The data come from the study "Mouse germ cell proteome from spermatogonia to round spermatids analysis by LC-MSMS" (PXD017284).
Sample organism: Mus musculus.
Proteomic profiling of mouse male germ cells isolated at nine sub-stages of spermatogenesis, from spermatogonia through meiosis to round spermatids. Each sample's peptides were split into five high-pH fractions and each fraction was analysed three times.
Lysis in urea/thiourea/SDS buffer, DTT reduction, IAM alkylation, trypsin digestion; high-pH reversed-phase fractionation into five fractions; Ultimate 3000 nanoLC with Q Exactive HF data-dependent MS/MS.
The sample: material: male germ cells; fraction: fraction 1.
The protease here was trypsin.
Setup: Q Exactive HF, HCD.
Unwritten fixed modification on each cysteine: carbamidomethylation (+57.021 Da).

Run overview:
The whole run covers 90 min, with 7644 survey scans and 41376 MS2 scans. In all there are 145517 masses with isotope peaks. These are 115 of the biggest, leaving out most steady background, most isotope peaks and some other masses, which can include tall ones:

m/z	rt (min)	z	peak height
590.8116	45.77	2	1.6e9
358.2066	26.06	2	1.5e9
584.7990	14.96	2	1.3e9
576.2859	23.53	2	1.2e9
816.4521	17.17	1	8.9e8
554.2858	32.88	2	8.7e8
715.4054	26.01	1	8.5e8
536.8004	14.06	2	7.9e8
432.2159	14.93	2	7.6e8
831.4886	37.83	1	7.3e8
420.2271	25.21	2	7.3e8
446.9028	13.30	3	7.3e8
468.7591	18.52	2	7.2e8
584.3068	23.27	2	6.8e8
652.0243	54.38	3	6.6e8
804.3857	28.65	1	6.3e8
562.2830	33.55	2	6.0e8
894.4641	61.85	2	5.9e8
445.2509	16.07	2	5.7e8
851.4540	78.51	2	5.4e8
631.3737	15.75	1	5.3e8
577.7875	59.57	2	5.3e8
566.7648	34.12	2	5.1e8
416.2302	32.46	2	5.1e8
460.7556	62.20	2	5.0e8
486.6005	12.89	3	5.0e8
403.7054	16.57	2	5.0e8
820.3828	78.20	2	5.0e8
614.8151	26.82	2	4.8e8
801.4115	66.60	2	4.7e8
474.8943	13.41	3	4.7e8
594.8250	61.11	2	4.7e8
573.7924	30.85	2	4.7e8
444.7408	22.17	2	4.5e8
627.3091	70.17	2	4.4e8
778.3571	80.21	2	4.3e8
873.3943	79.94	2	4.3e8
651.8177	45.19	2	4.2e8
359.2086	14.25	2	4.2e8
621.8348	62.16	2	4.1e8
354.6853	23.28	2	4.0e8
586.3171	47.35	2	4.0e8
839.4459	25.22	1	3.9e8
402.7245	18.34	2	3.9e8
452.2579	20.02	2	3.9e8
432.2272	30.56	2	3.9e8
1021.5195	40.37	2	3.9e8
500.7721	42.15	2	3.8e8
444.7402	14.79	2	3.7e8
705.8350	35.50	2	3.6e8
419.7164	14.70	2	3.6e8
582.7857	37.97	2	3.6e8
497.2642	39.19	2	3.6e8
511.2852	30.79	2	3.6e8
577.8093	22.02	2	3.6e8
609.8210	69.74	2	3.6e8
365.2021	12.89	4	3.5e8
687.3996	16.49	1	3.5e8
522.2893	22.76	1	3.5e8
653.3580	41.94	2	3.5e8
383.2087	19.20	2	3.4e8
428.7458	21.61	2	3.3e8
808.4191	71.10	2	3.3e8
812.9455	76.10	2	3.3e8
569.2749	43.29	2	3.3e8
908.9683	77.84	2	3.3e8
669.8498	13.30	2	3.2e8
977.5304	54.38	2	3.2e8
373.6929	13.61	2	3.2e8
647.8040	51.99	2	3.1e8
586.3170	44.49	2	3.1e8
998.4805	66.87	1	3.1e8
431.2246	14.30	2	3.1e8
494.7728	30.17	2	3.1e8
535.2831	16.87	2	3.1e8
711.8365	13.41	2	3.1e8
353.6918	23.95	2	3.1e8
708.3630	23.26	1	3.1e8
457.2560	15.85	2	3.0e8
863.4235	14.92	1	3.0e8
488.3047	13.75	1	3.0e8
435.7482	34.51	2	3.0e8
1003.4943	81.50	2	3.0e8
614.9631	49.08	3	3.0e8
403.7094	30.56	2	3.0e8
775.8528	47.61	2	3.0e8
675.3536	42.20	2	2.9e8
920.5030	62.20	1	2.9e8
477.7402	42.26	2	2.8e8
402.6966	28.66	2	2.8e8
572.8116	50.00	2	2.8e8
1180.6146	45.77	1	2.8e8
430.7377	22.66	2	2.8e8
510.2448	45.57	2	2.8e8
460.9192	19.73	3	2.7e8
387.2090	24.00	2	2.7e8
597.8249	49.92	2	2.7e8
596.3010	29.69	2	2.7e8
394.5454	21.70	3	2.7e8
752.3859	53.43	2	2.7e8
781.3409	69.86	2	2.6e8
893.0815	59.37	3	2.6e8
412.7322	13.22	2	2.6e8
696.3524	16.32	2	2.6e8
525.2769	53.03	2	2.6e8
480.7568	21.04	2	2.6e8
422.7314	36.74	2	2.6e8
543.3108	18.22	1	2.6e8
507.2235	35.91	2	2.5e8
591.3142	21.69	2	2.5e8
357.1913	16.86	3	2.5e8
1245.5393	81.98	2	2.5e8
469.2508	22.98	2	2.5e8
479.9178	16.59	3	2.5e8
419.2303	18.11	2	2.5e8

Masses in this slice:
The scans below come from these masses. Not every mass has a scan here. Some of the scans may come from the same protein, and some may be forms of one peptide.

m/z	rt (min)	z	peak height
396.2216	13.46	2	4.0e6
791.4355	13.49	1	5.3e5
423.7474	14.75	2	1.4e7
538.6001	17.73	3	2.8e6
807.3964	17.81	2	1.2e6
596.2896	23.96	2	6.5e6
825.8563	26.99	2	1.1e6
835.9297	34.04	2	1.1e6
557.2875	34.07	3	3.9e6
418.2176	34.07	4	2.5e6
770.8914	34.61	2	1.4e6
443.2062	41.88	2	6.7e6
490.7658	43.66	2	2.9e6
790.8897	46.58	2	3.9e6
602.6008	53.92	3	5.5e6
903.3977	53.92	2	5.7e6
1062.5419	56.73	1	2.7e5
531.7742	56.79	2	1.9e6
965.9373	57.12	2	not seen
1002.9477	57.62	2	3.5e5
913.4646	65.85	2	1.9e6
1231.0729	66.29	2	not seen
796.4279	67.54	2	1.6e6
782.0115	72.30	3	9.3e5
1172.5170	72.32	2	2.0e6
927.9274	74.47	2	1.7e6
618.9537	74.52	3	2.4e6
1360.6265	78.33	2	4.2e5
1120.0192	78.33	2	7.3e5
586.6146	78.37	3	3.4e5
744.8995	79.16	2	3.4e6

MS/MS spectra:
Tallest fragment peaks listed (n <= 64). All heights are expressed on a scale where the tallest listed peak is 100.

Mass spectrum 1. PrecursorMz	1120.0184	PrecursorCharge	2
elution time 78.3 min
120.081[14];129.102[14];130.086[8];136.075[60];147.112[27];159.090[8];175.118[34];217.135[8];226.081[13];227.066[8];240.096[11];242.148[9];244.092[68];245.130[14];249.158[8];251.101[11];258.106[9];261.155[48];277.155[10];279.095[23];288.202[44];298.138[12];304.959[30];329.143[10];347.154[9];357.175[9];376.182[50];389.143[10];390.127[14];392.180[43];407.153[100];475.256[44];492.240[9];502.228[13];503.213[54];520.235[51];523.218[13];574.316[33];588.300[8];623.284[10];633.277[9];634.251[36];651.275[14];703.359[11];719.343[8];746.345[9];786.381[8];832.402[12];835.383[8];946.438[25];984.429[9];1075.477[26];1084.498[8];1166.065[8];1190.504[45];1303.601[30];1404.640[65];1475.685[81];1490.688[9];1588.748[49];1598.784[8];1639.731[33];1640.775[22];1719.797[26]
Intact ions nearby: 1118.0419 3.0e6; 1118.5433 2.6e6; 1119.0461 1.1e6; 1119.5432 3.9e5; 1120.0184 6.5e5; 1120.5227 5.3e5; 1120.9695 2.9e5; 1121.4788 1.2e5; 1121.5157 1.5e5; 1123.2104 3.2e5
Suggested sequence: QDYLMLATLDENEEVVDGGK, probability 99%
Annotated peaks: 407.15 [b3]; 1475.69 [y14]; 244.09 [b2]; 1404.64 [y13]; 136.08 [Imm-Y]; 503.21 [b4-NH3]; 520.24 [b4]; 376.18 [y4]; 1588.75 [y15]; 261.16 [y3]; 1190.50 [y11]; 475.26 [y5]; 392.18 [int. DYL]; 634.25 [b5-NH3]; 574.32 [y6]; 1303.60 [y12]; 147.11 [y1]; 1719.80 [y16]; 1075.48 [y10]; 946.44 [y9]; 279.10 [int. DY]; 129.10 [y1-H2O]; 390.13 [b3-NH3]; 651.28 [b5]; 245.13 [int. LM]; 226.08 [b2-H2O]; 502.23 [b4-H2O]; 523.22 [int. DYLM]; 832.40 [y8]; 703.36 [y7]; 251.10 [int. DY-CO]; 389.14 [b3-H2O]; 623.28 [a5]; 277.16 [int. YL]; 329.14 [int. VDGG]; 746.35 [b6-H2O]; 633.28 [b5-H2O]; 492.24 [a4]; 227.07 [b2-NH3]; 217.14 [int. LM-CO]; 786.38 [y15-NH3++]; 835.38 [b7]; 130.09 [y1-NH3]; 249.16 [int. YL-CO]

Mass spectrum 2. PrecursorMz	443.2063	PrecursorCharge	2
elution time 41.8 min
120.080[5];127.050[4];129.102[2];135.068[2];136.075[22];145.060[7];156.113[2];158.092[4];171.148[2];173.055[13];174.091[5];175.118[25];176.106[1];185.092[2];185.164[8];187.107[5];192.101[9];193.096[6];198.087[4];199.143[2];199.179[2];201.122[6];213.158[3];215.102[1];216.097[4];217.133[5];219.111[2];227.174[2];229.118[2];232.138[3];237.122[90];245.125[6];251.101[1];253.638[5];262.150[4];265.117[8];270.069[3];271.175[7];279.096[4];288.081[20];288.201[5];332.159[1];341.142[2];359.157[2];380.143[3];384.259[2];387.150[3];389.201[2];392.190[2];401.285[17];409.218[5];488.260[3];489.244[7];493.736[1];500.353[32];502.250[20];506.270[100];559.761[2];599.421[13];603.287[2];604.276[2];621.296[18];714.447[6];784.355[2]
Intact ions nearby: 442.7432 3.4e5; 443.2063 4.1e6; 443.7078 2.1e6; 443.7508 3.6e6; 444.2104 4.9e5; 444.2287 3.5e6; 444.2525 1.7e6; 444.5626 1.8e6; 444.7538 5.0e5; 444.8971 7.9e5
Suggested sequence: TYDPFSR, probability 99%
Annotated peaks: 506.27 [y4]; 237.12 [a2]; 175.12 [y1]; 136.08 [Imm-Y]; 621.30 [y5]; 265.12 [b2]; 489.24 [y4-NH3]; 245.13 [y2-NH3]; 253.64 [y4++]; 409.22 [y3]; 120.08 [Imm-F]; 158.09 [y1-NH3]; 279.10 [int. YD]; 262.15 [y2]; 488.26 [y4-H2O]; 380.14 [b3]; 784.36 [y6]; 392.19 [y3-NH3]; 603.29 [y5-H2O]; 332.16 [int. PFS]; 251.10 [int. YD-CO]
Apparently also in the isolation window: DGDVVILR (2+), giving 173.06 [b2]; 288.08 [b3]; 288.20 [y2]; 387.15 [b4]; 401.29 [y3]; 500.35 [y4]; 599.42 [y5]; 714.45 [y6]

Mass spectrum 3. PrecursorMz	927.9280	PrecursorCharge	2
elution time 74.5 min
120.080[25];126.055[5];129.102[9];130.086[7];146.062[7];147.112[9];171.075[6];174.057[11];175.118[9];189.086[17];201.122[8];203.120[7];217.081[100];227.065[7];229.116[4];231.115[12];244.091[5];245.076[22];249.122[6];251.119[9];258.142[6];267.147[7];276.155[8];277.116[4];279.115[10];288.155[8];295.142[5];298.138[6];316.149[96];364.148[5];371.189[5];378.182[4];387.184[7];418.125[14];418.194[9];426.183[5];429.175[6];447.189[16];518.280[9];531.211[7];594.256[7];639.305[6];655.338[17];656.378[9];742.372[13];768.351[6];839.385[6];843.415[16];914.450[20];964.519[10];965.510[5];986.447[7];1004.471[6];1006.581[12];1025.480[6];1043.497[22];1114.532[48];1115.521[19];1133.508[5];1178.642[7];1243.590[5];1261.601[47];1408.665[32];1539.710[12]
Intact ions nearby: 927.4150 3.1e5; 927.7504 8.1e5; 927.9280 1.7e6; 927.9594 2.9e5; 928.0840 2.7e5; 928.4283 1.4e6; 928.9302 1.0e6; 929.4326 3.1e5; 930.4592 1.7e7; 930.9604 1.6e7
Suggested sequence: SEVMFFAEATSHLEEK, probability 99%
Annotated peaks: 217.08 [b2]; 316.15 [b3]; 1114.53 [y10]; 1261.60 [y11]; 1408.67 [y12]; 120.08 [Imm-F]; 1043.50 [y9]; 914.45 [y8]; 655.34 [y5]; 189.09 [a2]; 843.42 [y7]; 447.19 [b4]; 742.37 [y6]; 231.12 [int. VM]; 1539.71 [y13]; 279.12 [int. MF]; 147.11 [y1]; 251.12 [int. MF-CO]; 129.10 [y1-H2O]; 518.28 [y4]; 201.12 [int. EV-CO]; 276.16 [y2]; 288.16 [a3]; 203.12 [int. VM-CO]; 387.18 [y3-H2O]; 594.26 [b5]; 130.09 [y1-NH3]; 267.15 [int. FF-CO]; 258.14 [y2-H2O]; 1025.48 [y9-H2O]; 429.18 [b4-H2O]; 298.14 [b3-H2O]; 1243.59 [y11-H2O]; 295.14 [int. FF]; 426.18 [int. MFF]; 229.12 [int. EV]; 378.18 [int. VMF]

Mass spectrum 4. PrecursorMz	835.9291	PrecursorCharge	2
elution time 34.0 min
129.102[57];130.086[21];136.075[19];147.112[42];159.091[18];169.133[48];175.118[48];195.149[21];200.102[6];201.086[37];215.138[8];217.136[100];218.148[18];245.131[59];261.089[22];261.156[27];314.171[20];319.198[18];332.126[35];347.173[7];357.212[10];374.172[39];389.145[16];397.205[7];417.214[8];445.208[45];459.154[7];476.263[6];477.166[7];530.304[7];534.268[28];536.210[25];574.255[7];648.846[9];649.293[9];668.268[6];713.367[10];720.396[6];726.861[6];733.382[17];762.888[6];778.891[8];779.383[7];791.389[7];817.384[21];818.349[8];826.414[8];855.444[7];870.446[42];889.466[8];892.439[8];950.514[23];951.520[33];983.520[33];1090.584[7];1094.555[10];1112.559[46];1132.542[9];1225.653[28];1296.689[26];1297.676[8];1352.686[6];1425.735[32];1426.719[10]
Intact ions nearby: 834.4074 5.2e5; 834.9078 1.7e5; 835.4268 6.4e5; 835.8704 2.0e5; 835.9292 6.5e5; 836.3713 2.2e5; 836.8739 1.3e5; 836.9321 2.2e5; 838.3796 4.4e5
Suggested sequence: IMEAIELHREETAK selected as M+1, probability 99%
Annotated peaks: 217.14 [a2]; 245.13 [b2]; 129.10 [y1-H2O]; 1112.56 [y9]; 445.21 [b4]; 870.45 [y7]; 147.11 [y1]; 374.17 [b3]; 201.09 [int. EA]; 332.13 [int. MEA]; 983.52 [y8]; 1425.74 [y12]; 1225.65 [y10]; 1296.69 [y11]; 261.09 [int. ME]; 130.09 [y1-NH3]; 314.17 [int. EAI]; 319.20 [y3]; 218.15 [y2]; 733.38 [y6]; 713.37 [y12++]; 1094.56 [y9-H2O]; 648.85 [y11++]; 826.41 [precursor-H2O++]; 778.89 [y13++]; 417.21 [a4]; 726.86 [b12++]

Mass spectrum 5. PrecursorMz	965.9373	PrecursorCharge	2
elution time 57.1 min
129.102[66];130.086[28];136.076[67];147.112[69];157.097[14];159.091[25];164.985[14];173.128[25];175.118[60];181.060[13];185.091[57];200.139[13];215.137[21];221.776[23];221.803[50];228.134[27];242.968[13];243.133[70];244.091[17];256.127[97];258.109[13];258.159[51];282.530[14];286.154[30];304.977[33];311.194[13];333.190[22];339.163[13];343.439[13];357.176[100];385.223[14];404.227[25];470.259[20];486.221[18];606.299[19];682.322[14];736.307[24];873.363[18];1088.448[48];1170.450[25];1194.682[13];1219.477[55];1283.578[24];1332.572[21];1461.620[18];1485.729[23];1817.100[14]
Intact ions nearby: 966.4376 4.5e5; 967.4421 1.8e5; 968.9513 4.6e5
Suggested sequence: IENLELMSQHGCN[+0.9840]AWK, probability 98%
Annotated peaks: 357.18 [b3]; 243.13 [b2]; 147.11 [y1]; 129.10 [y1-H2O]; 1088.45 [y9]; 130.09 [y1-NH3]; 159.09 [Imm-W]; 404.23 [y3]; 736.31 [y6]; 333.19 [y2]; 215.14 [a2]; 1332.57 [y11]; 470.26 [b4]; 1461.62 [y12]; 873.36 [y7]; 486.22 [int. ENLE]; 339.16 [b3-H2O]

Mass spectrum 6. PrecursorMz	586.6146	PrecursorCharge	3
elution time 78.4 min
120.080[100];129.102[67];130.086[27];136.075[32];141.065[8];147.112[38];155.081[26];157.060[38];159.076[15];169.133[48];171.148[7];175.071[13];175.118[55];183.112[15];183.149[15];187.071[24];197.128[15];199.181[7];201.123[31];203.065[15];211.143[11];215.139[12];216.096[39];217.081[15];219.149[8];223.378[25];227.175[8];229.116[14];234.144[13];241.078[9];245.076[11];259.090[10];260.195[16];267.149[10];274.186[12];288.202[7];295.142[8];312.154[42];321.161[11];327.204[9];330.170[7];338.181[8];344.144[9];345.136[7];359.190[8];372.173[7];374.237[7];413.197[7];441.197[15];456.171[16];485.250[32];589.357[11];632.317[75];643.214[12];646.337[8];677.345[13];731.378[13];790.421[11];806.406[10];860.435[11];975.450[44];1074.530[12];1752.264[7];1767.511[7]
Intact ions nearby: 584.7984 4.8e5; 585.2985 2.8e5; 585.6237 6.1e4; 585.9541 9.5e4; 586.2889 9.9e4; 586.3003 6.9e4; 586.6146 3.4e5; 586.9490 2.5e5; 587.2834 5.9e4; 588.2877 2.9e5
Suggested sequence: EESQIPVDEVFFYR, probability 99%
Annotated peaks: 120.08 [Imm-F]; 632.32 [y4]; 175.12 [y1]; 975.45 [y7]; 312.15 [int. PVD]; 485.25 [y3]; 136.08 [Imm-Y]; 456.17 [b4-H2O]; 441.20 [int. PVDE]; 731.38 [y5]; 1074.53 [y8]; 860.44 [y6]; 321.16 [y2-NH3]; 259.09 [b2]; 344.14 [int. VDE]; 241.08 [b2-H2O]; 338.18 [y2]

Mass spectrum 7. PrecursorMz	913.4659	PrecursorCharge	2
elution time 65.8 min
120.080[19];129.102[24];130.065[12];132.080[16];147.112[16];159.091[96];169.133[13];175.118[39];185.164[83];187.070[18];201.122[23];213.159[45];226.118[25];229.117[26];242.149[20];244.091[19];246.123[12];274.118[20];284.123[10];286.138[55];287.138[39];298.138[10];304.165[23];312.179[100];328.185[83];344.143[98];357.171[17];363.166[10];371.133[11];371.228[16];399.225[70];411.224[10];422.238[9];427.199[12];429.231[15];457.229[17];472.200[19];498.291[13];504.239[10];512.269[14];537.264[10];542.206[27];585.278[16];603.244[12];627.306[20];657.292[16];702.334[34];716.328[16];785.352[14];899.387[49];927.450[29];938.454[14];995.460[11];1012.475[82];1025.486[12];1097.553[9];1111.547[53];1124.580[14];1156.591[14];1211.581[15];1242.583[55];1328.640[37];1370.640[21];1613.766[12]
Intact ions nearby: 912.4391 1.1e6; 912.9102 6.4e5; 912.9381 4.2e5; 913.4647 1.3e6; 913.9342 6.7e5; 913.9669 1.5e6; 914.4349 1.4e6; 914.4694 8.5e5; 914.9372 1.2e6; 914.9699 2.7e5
Suggested sequence: LVDAVGDTKPQPVDSWV, probability 99%
Annotated peaks: 159.09 [Imm-W]; 185.16 [a2]; 328.19 [b3]; 399.23 [b4]; 286.14 [int. VDA]; 213.16 [b2]; 1328.64 [y12]; 702.33 [y6]; 927.45 [y8]; 304.17 [y2]; 627.31 [y11-H2O++]; 371.23 [a4]; 1156.59 [y10]; 1124.58 [b11]; 498.29 [b5]; 1613.77 [y15]; 537.26 [int. PQPVD]; 422.24 [int. PQPV]

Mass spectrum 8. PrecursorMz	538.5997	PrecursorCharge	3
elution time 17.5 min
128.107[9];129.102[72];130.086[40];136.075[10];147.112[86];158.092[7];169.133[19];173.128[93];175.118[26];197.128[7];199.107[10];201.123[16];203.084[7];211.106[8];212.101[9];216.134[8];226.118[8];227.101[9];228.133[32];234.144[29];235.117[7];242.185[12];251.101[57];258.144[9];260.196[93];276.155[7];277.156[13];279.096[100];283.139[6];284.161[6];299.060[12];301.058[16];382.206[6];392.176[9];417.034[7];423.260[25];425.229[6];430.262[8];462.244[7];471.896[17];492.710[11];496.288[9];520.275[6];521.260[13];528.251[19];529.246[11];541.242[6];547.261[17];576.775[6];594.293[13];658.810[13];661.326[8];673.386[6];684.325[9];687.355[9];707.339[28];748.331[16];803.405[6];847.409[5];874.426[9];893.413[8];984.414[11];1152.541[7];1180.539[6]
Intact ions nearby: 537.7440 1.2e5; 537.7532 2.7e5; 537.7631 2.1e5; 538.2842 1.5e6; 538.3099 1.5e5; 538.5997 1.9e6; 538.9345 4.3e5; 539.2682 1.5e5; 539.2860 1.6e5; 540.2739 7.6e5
Suggested sequence: TVPEQRPESCPVSK, probability 90%
Annotated peaks: 173.13 [a2]; 147.11 [y1]; 129.10 [y1-H2O]; 130.09 [y1-NH3]; 234.14 [y2]; 707.34 [y12++]; 471.90 [y12+++]; 201.12 [b2]; 521.26 [y9-H2O++]; 658.81 [y11++]; 594.29 [y10++]; 430.26 [y4]; 216.13 [y2-H2O]; 284.16 [int. PVS]

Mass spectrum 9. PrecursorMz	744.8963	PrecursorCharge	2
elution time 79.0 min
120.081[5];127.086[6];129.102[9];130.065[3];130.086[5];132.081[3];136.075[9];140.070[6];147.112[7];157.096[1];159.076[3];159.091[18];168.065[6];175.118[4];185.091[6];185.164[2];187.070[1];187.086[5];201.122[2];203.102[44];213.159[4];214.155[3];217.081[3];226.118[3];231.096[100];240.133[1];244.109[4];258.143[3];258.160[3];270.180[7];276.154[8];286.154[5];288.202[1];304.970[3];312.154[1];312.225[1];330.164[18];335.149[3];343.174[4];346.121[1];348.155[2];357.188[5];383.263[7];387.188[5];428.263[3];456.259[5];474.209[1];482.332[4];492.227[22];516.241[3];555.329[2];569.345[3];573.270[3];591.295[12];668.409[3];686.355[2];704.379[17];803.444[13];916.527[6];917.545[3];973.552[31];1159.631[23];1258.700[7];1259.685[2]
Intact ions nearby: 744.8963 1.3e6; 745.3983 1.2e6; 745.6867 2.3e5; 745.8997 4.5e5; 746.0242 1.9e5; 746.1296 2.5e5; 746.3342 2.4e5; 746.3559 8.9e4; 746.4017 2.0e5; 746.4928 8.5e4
Suggested sequence: TEVWGLVLVSEEK, probability 99%
Annotated peaks: 231.10 [b2]; 203.10 [a2]; 973.55 [y9]; 1159.63 [y10]; 492.23 [y4]; 330.16 [b3]; 159.09 [Imm-W]; 704.38 [y6]; 803.44 [y7]; 591.30 [y5]; 129.10 [y1-H2O]; 276.15 [y2]; 270.18 [int. GLV]; 147.11 [y1]; 383.26 [int. GLVL]; 1258.70 [y11]; 916.53 [y8]; 387.19 [y3-H2O]; 357.19 [int. WGL]; 130.09 [y1-NH3]; 286.15 [int. VW]; 456.26 [int. VWGL]; 343.17 [int. VWG]; 244.11 [int. WG]; 213.16 [int. LV]; 573.27 [b5]; 258.14 [y2-H2O]; 258.16 [int. VW-CO]; 217.08 [int. SE]; 516.24 [b4]; 185.16 [int. LV-CO]; 346.12 [int. SEE]; 312.15 [b3-H2O]; 312.23 [int. VLV]

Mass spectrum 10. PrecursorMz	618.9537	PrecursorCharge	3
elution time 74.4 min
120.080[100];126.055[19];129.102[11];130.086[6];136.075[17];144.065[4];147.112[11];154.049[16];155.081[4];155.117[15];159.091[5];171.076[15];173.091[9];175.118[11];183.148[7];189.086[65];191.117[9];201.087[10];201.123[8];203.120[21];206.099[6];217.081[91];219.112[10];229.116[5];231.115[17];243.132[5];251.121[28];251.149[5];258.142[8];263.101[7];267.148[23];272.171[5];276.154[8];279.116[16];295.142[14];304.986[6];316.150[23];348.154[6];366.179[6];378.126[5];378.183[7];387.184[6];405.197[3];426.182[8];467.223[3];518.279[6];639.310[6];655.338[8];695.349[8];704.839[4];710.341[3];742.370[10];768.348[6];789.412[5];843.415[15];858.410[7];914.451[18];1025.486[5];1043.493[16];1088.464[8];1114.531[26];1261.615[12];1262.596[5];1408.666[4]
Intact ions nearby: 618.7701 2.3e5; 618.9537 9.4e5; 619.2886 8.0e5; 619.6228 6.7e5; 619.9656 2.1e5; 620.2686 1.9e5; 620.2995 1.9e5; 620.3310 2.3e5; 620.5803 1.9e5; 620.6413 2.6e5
The same neutral mass as scan 3, in a different charge state and at about the same time. The peaks in common include scan 3's y4, y5, y6, y7, y8, y9, y10 and y12.
Suggested sequence: SEVMFFAEATSHLEEK, probability 99%
Annotated peaks: 120.08 [Imm-F]; 217.08 [b2]; 189.09 [a2]; 251.12 [int. MF-CO]; 1114.53 [y10]; 316.15 [b3]; 267.15 [int. FF-CO]; 203.12 [int. VM-CO]; 914.45 [y8]; 231.12 [int. VM]; 1043.49 [y9]; 279.12 [int. MF]; 843.42 [y7]; 295.14 [int. FF]; 147.11 [y1]; 129.10 [y1-H2O]; 219.11 [int. FA]; 742.37 [y6]; 201.09 [int. AE]; 173.09 [int. AT]; 191.12 [int. FA-CO]; 655.34 [y5]; 201.12 [int. EV-CO]; 426.18 [int. MFF]; 276.15 [y2]; 258.14 [y2-H2O]; 378.18 [int. VMF]; 387.18 [y3-H2O]; 518.28 [y4]; 348.15 [int. FAE]; 130.09 [y1-NH3]; 366.18 [int. FFA]; 1025.49 [y9-H2O]; 243.13 [int. LE]; 251.15 [int. HL]; 229.12 [int. EV]; 1408.67 [y12]; 704.84 [y12++]; 155.08 [int. AT-H2O]; 405.20 [y3]; 467.22 [int. SHLE]

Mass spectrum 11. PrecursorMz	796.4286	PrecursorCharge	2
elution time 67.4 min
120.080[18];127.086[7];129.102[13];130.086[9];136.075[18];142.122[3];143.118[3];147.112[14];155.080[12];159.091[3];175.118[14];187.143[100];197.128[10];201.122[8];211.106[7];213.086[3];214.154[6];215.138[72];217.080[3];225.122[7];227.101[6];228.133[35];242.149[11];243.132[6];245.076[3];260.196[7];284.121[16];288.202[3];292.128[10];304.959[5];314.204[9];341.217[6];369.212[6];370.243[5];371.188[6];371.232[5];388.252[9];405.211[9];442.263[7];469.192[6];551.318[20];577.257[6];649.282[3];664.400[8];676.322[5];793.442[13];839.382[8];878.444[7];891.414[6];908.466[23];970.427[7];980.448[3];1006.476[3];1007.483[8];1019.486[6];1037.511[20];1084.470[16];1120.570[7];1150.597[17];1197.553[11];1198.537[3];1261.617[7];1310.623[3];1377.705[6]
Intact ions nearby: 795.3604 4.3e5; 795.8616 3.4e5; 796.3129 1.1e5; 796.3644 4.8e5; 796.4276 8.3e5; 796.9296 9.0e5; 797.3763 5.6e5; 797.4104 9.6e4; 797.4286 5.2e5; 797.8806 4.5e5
Suggested sequence: TIVQLEN[+0.9840]EIYQIK, probability 99%
Annotated peaks: 187.14 [a2]; 215.14 [b2]; 228.13 [int. VQ]; 908.47 [y7]; 551.32 [y4]; 1037.51 [y8]; 136.08 [Imm-Y]; 1150.60 [y9]; 147.11 [y1]; 793.44 [y6]; 129.10 [y1-H2O]; 242.15 [int. QL]; 197.13 [b2-H2O]; 292.13 [int. YQ]; 388.25 [y3]; 314.20 [b3]; 405.21 [int. IYQ]; 130.09 [y1-NH3]; 664.40 [y5]; 260.20 [y2]; 1261.62 [y10-NH3]; 225.12 [int. LE-H2O]; 442.26 [b4]; 371.19 [int. QLE]; 243.13 [int. LE]; 341.22 [int. IVQ]; 214.15 [int. QL-CO]; 1377.71 [y11]; 370.24 [y3-H2O]; 371.23 [y3-NH3]; 245.08 [int. EN[+0.9840]]; 217.08 [int. EN[+0.9840]-CO]

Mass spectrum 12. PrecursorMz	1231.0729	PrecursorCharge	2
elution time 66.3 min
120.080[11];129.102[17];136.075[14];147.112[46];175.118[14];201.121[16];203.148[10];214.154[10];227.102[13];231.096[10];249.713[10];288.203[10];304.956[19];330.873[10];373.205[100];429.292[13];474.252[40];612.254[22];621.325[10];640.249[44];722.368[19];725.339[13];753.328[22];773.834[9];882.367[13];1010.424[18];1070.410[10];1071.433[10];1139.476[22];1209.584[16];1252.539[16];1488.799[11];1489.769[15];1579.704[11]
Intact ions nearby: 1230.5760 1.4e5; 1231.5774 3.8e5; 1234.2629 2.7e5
Suggested sequence: DLCGGHLEGAEIGSTEITFTPEK, probability 99%
Annotated peaks: 373.21 [y3]; 147.11 [y1]; 640.25 [b6]; 474.25 [y4]; 1139.48 [b11]; 753.33 [b7]; 612.25 [a6]; 722.37 [y6]; 1010.42 [b10]; 129.10 [y1-H2O]; 1252.54 [b12]; 201.12 [a2]; 1209.58 [y11]; 725.34 [a7]; 882.37 [b8]; 227.10 [int. PE]; 120.08 [Imm-F]; 621.33 [y5]; 231.10 [int. TE]

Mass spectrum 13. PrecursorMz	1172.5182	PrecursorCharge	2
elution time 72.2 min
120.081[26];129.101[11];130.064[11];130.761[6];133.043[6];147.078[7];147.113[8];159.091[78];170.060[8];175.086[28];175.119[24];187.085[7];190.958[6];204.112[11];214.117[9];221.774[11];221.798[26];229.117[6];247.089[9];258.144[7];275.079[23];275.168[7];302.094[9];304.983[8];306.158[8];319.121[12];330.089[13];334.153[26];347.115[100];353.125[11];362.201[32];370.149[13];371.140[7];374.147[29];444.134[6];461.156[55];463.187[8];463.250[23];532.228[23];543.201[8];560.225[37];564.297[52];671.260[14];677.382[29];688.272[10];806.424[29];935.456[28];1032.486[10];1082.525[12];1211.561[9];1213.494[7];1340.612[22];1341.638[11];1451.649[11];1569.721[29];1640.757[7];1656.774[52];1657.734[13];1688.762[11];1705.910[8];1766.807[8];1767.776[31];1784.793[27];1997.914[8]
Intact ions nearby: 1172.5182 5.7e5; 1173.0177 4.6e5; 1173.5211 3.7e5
Suggested sequence: WCNVQSTQEEFEELTTSQK, probability 99%
Annotated peaks: 347.12 [b2]; 159.09 [Imm-W]; 461.16 [b3]; 564.30 [y5]; 1656.77 [y14]; 560.23 [b4]; 362.20 [y3]; 1767.78 [y15-NH3]; 374.15 [int. CNV]; 806.42 [y7]; 677.38 [y6]; 1569.72 [y13]; 935.46 [y8]; 1784.79 [y15]; 120.08 [Imm-F]; 532.23 [a4]; 275.08 [int. CN]; 463.25 [y4]; 1340.61 [y11]; 671.26 [b5-NH3]; 1082.53 [y9]; 319.12 [a2]; 1451.65 [y12-NH3]; 129.10 [y1-H2O]; 688.27 [b5]; 1211.56 [y10]; 214.12 [int. NV]; 147.11 [y1]; 543.20 [b4-NH3]; 1997.91 [y17]; 1766.81 [y15-H2O]; 275.17 [y2]; 258.14 [y2-NH3]; 444.13 [b3-NH3]; 133.04 [Imm-C(cam)]

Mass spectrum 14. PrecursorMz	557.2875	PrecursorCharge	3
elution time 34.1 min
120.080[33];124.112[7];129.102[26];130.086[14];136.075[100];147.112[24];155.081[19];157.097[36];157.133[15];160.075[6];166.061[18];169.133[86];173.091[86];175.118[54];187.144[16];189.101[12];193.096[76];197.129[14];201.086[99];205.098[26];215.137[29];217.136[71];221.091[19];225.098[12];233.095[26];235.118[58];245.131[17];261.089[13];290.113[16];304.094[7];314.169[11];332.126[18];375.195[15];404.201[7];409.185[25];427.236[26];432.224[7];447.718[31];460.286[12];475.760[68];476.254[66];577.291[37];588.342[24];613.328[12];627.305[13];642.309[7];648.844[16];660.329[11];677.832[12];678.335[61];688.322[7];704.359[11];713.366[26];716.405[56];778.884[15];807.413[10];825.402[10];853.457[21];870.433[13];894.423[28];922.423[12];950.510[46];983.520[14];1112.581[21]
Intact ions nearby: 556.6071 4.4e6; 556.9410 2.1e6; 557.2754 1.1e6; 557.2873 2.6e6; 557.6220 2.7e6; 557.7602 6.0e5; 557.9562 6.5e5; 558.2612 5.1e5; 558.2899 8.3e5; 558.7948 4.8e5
Suggested sequence: IMEAIELHREETAK, probability 99%
Annotated peaks: 217.14 [a2]; 129.10 [y1-H2O]; 713.37 [y12++]; 147.11 [y1]; 245.13 [b2]; 648.84 [y11++]; 778.88 [y13++]; 983.52 [y8]; 130.09 [y1-NH3]; 870.43 [y7]; 613.33 [y10++]; 704.36 [y12-H2O++]

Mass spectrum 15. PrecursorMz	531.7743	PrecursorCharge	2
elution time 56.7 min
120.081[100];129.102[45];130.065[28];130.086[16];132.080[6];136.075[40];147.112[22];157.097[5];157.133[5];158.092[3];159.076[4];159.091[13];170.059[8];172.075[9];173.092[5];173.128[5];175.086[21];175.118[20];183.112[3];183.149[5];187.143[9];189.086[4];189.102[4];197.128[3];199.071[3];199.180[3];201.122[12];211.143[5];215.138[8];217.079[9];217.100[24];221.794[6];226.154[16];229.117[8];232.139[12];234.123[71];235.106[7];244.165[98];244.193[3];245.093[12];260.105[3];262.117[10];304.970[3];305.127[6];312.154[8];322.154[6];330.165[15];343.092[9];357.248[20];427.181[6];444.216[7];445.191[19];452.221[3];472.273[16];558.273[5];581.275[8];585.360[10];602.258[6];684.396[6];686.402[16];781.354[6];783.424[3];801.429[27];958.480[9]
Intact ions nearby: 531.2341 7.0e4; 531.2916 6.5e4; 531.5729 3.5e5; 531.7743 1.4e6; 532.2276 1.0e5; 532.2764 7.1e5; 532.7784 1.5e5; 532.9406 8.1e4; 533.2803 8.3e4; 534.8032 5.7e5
Suggested sequence: NFDTLDLPK, probability 99%
Annotated peaks: 120.08 [Imm-F]; 244.17 [y2]; 234.12 [a2]; 129.10 [y1-H2O]; 801.43 [y7]; 147.11 [y1]; 357.25 [y3]; 445.19 [int. DTLD]; 472.27 [y4]; 226.15 [y2-H2O]; 686.40 [y6]; 130.09 [y1-NH3]; 330.17 [int. DTL]; 201.12 [int. LD-CO]; 245.09 [b2-NH3]; 262.12 [b2]; 585.36 [y5]; 187.14 [int. TL-CO]; 217.08 [int. DT]; 215.14 [int. TL]; 229.12 [int. LD]; 312.15 [int. DTL-H2O]; 183.15 [int. LP-CO]; 211.14 [int. LP]; 189.09 [int. DT-CO]; 199.07 [int. DT-H2O]; 197.13 [int. TL-H2O]; 783.42 [y7-H2O]

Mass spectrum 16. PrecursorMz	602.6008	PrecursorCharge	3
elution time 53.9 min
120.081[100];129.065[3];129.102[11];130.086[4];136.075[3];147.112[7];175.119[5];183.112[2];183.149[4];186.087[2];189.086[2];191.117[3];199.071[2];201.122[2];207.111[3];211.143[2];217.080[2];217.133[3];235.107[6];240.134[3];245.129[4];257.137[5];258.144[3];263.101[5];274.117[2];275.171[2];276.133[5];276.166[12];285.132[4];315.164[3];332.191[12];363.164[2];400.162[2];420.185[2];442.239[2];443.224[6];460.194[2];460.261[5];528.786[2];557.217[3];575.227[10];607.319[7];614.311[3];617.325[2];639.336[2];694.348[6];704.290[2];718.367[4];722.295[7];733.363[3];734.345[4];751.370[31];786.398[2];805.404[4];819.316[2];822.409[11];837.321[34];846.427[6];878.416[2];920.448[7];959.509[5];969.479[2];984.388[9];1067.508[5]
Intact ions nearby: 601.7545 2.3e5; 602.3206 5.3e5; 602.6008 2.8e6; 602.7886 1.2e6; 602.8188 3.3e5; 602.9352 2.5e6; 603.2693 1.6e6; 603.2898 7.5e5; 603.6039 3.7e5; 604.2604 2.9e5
Suggested sequence: KSEDDFDFAGSFQGQK, probability 99%
Annotated peaks: 120.08 [Imm-F]; 837.32 [b7]; 751.37 [y7]; 332.19 [y3]; 129.10 [y1-H2O]; 822.41 [y8]; 575.23 [b5]; 984.39 [b8]; 147.11 [y1]; 722.30 [b6]; 607.32 [y5]; 235.11 [int. SF]; 694.35 [y6]; 443.22 [y4-NH3]; 263.10 [int. DF]; 276.13 [int. FQ]; 130.09 [y1-NH3]; 734.35 [y7-NH3]; 258.14 [y2-NH3]; 733.36 [y7-H2O]; 557.22 [b5-H2O]; 129.07 [int. AG]; 207.11 [int. SF-CO]; 315.16 [y3-NH3]; 199.07 [int. SE-H2O]; 186.09 [int. QG]; 189.09 [int. SE-CO]; 819.32 [b7-H2O]; 442.24 [y4-H2O]; 420.19 [int. GSFQ]; 217.08 [int. SE]; 704.29 [b6-H2O]; 275.17 [y2]; 969.48 [y9]; 363.16 [int. SFQ]

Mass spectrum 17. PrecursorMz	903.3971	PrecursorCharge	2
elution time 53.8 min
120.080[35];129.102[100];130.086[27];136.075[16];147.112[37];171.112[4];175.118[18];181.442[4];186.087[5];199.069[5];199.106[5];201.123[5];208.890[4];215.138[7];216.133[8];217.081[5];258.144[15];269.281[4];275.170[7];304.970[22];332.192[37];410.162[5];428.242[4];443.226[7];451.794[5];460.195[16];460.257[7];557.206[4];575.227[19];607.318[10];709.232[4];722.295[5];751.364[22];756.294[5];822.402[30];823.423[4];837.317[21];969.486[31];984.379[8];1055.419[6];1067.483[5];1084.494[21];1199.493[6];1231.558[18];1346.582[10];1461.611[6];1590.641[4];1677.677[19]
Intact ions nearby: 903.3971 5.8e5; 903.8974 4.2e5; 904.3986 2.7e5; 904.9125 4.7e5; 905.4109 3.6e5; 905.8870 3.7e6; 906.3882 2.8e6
Same neutral mass as scan 16, in a different charge state and at about the same time. Shared peaks include scan 16's b8, y1, y2, y3, y5, y7, y8 and y9.
Suggested sequence: KSEDDFDFAGSFQGQK, probability 99%
Annotated peaks: 129.10 [y1-H2O]; 332.19 [y3]; 147.11 [y1]; 120.08 [Imm-F]; 969.49 [y9]; 822.40 [y8]; 130.09 [y1-NH3]; 751.36 [y7]; 837.32 [b7]; 1084.49 [y10]; 575.23 [b5]; 1677.68 [y15]; 1231.56 [y11]; 460.20 [b4]; 258.14 [y2-NH3]; 1346.58 [y12]; 607.32 [y5]; 216.13 [b2]; 984.38 [b8]; 460.26 [y4]; 275.17 [y2]; 443.23 [y4-NH3]; 1055.42 [b9]; 1199.49 [b11]; 1461.61 [y13]; 199.07 [int. SE-H2O]; 722.30 [b6]; 217.08 [int. SE]; 1067.48 [y10-NH3]; 186.09 [int. QG]; 199.11 [b2-NH3]; 1590.64 [y14]; 557.21 [b5-H2O]

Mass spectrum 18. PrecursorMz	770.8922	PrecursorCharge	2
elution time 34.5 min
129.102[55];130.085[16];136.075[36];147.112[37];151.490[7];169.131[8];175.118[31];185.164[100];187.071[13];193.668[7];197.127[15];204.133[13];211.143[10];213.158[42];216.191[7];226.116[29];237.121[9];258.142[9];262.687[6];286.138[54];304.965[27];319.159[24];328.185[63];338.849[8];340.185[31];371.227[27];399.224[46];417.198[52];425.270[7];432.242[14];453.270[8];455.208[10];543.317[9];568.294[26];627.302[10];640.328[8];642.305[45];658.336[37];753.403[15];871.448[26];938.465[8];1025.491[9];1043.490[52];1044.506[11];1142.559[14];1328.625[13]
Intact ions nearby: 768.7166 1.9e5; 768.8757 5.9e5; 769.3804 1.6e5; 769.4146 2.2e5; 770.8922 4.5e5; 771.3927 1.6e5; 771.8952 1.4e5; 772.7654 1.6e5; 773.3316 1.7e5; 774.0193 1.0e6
Compared with scan 7, the neutral mass is about 285.15 Da lighter. The peaks in common include scan 7's b2, b3 and b4. Moved by the same mass: scan 7's y8 to 642.31 (y6 here), y10 to 871.45 (y8 here), y12 to 1043.49 (y10 here), y15 to 1328.63 (y13 here).
Suggested sequence: LVDAVGDTKPQPVDS, probability 99%
Annotated peaks: 185.16 [a2]; 328.19 [b3]; 286.14 [int. VDA]; 1043.49 [y10]; 417.20 [y4]; 399.22 [b4]; 642.31 [y6]; 213.16 [b2]; 226.12 [int. PQ]; 371.23 [a4]; 871.45 [y8]; 197.13 [int. PV]; 1142.56 [y11]; 187.07 [int. DA]; 1328.63 [y13]; 1025.49 [y10-H2O]; 169.13 [int. PV-CO]

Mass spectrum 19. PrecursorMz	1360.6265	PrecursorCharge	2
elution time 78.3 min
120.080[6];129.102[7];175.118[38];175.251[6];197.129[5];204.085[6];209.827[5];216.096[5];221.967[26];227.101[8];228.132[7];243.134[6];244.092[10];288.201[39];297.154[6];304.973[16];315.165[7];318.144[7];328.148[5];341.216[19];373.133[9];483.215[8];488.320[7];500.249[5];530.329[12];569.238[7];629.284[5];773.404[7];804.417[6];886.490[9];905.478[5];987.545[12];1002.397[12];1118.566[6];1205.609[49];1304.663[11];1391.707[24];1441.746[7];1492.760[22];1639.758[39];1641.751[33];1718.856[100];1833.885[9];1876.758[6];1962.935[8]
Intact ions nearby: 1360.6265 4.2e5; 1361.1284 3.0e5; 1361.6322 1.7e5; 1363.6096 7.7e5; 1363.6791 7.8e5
Suggested sequence: LNSANEEEDPETSVSMTLQDEILR, probability 99%
Annotated peaks: 1718.86 [y15]; 1205.61 [y10]; 288.20 [y2]; 175.12 [y1]; 1391.71 [y12]; 1492.76 [y13]; 1002.40 [b9]; 987.55 [y8]; 530.33 [y4]; 1304.66 [y11]; 244.09 [int. NE]; 373.13 [int. NEE]; 1833.89 [y16]; 886.49 [y7]; 227.10 [int. PE]; 1962.94 [y17]; 483.22 [b5-NH3]; 228.13 [b2]; 773.40 [y6]; 318.14 [int. VSM]; 315.17 [b3]; 1118.57 [y9]; 297.15 [b3-H2O]; 243.13 [int. EI]; 500.25 [b5]; 328.15 [int. PET]; 629.28 [b6]; 216.10 [int. NE-CO]

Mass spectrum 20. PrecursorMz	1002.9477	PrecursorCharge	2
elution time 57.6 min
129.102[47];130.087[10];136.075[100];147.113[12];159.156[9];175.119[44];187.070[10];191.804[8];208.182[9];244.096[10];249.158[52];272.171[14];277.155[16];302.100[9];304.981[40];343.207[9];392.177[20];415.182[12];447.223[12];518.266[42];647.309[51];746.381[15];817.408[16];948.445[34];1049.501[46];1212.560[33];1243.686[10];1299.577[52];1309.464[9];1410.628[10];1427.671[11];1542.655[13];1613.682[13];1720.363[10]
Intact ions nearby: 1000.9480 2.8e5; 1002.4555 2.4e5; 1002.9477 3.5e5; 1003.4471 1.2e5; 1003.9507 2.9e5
Suggested sequence: YLDADQSYTMAVEAGQSR, probability 99%
Annotated peaks: 136.08 [Imm-Y]; 249.16 [a2]; 1299.58 [y12]; 647.31 [y6]; 1049.50 [y10]; 175.12 [y1]; 518.27 [y5]; 948.45 [y9]; 1212.56 [y11]; 392.18 [b3]; 817.41 [y8]; 277.16 [b2]; 746.38 [y7]; 1542.66 [y14]; 447.22 [y4]; 415.18 [int. LDAD]; 1427.67 [y13]; 187.07 [int. DA]; 1410.63 [y13-NH3]

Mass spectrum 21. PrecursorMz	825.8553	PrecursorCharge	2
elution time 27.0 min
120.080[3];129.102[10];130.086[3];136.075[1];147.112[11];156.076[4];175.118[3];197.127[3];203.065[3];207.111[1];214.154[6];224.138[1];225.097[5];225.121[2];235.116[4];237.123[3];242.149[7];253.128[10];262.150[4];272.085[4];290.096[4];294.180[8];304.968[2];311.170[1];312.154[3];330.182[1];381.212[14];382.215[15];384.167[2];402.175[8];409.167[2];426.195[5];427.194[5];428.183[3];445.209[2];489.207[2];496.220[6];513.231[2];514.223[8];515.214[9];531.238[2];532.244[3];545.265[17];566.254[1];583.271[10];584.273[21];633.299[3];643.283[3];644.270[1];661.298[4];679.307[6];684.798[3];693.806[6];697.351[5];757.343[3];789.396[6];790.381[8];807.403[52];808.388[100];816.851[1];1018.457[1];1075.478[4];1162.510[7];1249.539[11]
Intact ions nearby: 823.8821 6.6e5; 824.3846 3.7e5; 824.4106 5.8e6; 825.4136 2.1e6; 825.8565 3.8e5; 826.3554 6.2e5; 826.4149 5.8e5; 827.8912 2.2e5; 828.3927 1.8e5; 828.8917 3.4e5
Suggested sequence: TYHSSGGGFPDGPESR, probability 99%
Annotated peaks: 545.27 [y5]; 1249.54 [y13]; 402.18 [b3]; 1162.51 [y12]; 496.22 [b10++]; 693.81 [y14++]; 262.15 [y2]; 1075.48 [y11]; 757.34 [y7]; 120.08 [Imm-F]; 684.80 [y14-H2O++]; 175.12 [y1]; 237.12 [a2]; 489.21 [b4]; 384.17 [b3-H2O]; 1018.46 [y10]; 816.85 [precursor-H2O++]; 136.08 [Imm-Y]

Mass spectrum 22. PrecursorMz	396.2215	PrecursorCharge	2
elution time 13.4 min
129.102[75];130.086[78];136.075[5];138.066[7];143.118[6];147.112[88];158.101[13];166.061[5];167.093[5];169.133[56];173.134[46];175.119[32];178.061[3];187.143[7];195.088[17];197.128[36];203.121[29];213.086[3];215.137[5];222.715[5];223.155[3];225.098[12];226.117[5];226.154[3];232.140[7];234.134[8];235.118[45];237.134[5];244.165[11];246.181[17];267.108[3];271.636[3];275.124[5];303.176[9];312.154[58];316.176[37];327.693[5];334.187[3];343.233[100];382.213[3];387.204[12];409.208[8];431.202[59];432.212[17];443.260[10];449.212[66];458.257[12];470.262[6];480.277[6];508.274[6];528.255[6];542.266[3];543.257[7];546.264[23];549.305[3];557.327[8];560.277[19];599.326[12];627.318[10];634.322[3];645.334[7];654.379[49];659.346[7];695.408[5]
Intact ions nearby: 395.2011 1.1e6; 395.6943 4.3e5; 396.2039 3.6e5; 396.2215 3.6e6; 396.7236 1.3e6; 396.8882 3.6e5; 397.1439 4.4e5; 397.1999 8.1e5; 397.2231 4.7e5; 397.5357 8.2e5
Suggested sequence: HPVDPVK, probability 99%
Annotated peaks: 343.23 [y3]; 147.11 [y1]; 130.09 [y1-NH3]; 129.10 [y1-H2O]; 449.21 [b4]; 431.20 [b4-H2O]; 312.15 [int. PVD]; 169.13 [int. PV-CO]; 654.38 [y6]; 235.12 [b2]; 316.18 [b3-H2O]; 197.13 [int. PV]; 546.26 [b5]; 246.18 [y2]; 458.26 [y4]; 627.32 [b6-H2O]; 409.21 [int. PVDP]; 557.33 [y5]; 645.33 [b6]; 528.26 [b5-H2O]; 508.27 [int. PVDPV]; 327.69 [y6++]; 213.09 [int. DP]; 334.19 [b3]

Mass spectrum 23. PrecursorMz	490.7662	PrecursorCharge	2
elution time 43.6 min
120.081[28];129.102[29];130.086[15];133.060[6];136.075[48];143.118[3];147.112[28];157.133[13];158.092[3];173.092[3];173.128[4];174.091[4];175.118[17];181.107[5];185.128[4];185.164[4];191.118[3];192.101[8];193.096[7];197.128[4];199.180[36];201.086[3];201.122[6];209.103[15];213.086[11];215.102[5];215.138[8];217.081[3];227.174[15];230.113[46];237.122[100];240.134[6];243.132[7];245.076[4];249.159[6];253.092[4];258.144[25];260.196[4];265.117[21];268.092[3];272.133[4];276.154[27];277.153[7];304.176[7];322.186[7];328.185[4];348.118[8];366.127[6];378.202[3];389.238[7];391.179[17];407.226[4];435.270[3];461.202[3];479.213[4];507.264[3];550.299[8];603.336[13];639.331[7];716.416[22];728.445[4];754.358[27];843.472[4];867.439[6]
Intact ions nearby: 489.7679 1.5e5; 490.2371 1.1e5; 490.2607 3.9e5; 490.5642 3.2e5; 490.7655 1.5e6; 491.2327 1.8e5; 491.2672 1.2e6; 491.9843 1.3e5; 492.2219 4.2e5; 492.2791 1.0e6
Suggested sequence: LLSDYIEK, probability 80%; TYLLVDEK, probability 10%
The fragments do not clearly separate these candidates.
Annotated peaks under the best match: 136.08 [Imm-Y]; 199.18 [a2]; 129.10 [y1-H2O]; 147.11 [y1]; 754.36 [y6]; 276.15 [y2]; 258.14 [y2-H2O]; 227.17 [b2]; 130.09 [y1-NH3]; 348.12 [int. SDY-H2O]; 389.24 [y3]; 366.13 [int. SDY]; 867.44 [y7]; 479.21 [int. LSDY]

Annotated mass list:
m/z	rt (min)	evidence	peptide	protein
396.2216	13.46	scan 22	HPVDPVK	Arvcf
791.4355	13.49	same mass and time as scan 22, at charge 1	HPVDPVK	Arvcf
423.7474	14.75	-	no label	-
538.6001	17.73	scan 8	TVPEQRPESCPVSK	a variant or close relative of Cebpz
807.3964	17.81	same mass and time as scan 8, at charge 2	TVPEQRPESCPVSK	a variant or close relative of Cebpz
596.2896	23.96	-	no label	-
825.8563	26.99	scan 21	TYHSSGGGFPDGPESR	Arvcf
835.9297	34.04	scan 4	IMEAIELHREETAK selected as M+1	Wdr3
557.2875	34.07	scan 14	IMEAIELHREETAK	Wdr3
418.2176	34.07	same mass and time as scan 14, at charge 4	IMEAIELHREETAK	Wdr3
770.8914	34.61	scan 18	LVDAVGDTKPQPVDS	Arvcf
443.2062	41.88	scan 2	TYDPFSR	Cebpz
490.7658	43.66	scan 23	LLSDYIEK (uncertain)	Ccm2, if the peptide is right
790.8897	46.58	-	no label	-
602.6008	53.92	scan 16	KSEDDFDFAGSFQGQK	Cebpz
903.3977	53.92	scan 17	KSEDDFDFAGSFQGQK	Cebpz
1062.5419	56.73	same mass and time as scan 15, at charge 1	NFDTLDLPK	Arvcf
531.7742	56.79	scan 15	NFDTLDLPK	Arvcf
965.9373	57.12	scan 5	IENLELMSQHGCN[+0.9840]AWK	Bcas2
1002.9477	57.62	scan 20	YLDADQSYTMAVEAGQSR	Rmc1
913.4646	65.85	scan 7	LVDAVGDTKPQPVDSWV	Arvcf
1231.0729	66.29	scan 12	DLCGGHLEGAEIGSTEITFTPEK	RtcA
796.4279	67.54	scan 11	TIVQLEN[+0.9840]EIYQIK	Bcas2
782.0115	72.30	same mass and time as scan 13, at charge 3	WCNVQSTQEEFEELTTSQK	Dck
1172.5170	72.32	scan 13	WCNVQSTQEEFEELTTSQK	Dck
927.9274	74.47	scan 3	SEVMFFAEATSHLEEK	Wdr3
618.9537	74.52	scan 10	SEVMFFAEATSHLEEK	Wdr3
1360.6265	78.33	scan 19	LNSANEEEDPETSVSMTLQDEILR	Wdr3
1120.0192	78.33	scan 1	QDYLMLATLDENEEVVDGGK	Cebpz
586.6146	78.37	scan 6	EESQIPVDEVFFYR	Cebpz
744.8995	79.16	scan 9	TEVWGLVLVSEEK	Wdr3

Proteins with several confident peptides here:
- Scans 1, 2, 6, 8, 16 and 17: 5 peptides of CCAAT/enhancer-binding protein zeta (Cebpz, P53569) or of its close relatives.
- Scans 3, 4, 9, 10, 14 and 19: 4 peptides of WD repeat-containing protein 3 (Wdr3, Q8BHB4). These scans cover residues 192-204, 331-354, 759-772 and 912-927 of its 942 residues.
- Scans 5 and 11: 2 peptides of Pre-mRNA-splicing factor SPF27 (Bcas2, Q9D287). These scans cover residues 121-136 and 198-210 of its 225 residues.
- Scans 7, 15, 18, 21 and 22: 5 peptides of Splicing regulator ARVCF (Arvcf, P98203). These scans cover residues 183-198, 371-377, 640-648 and 946-962 of its 962 residues.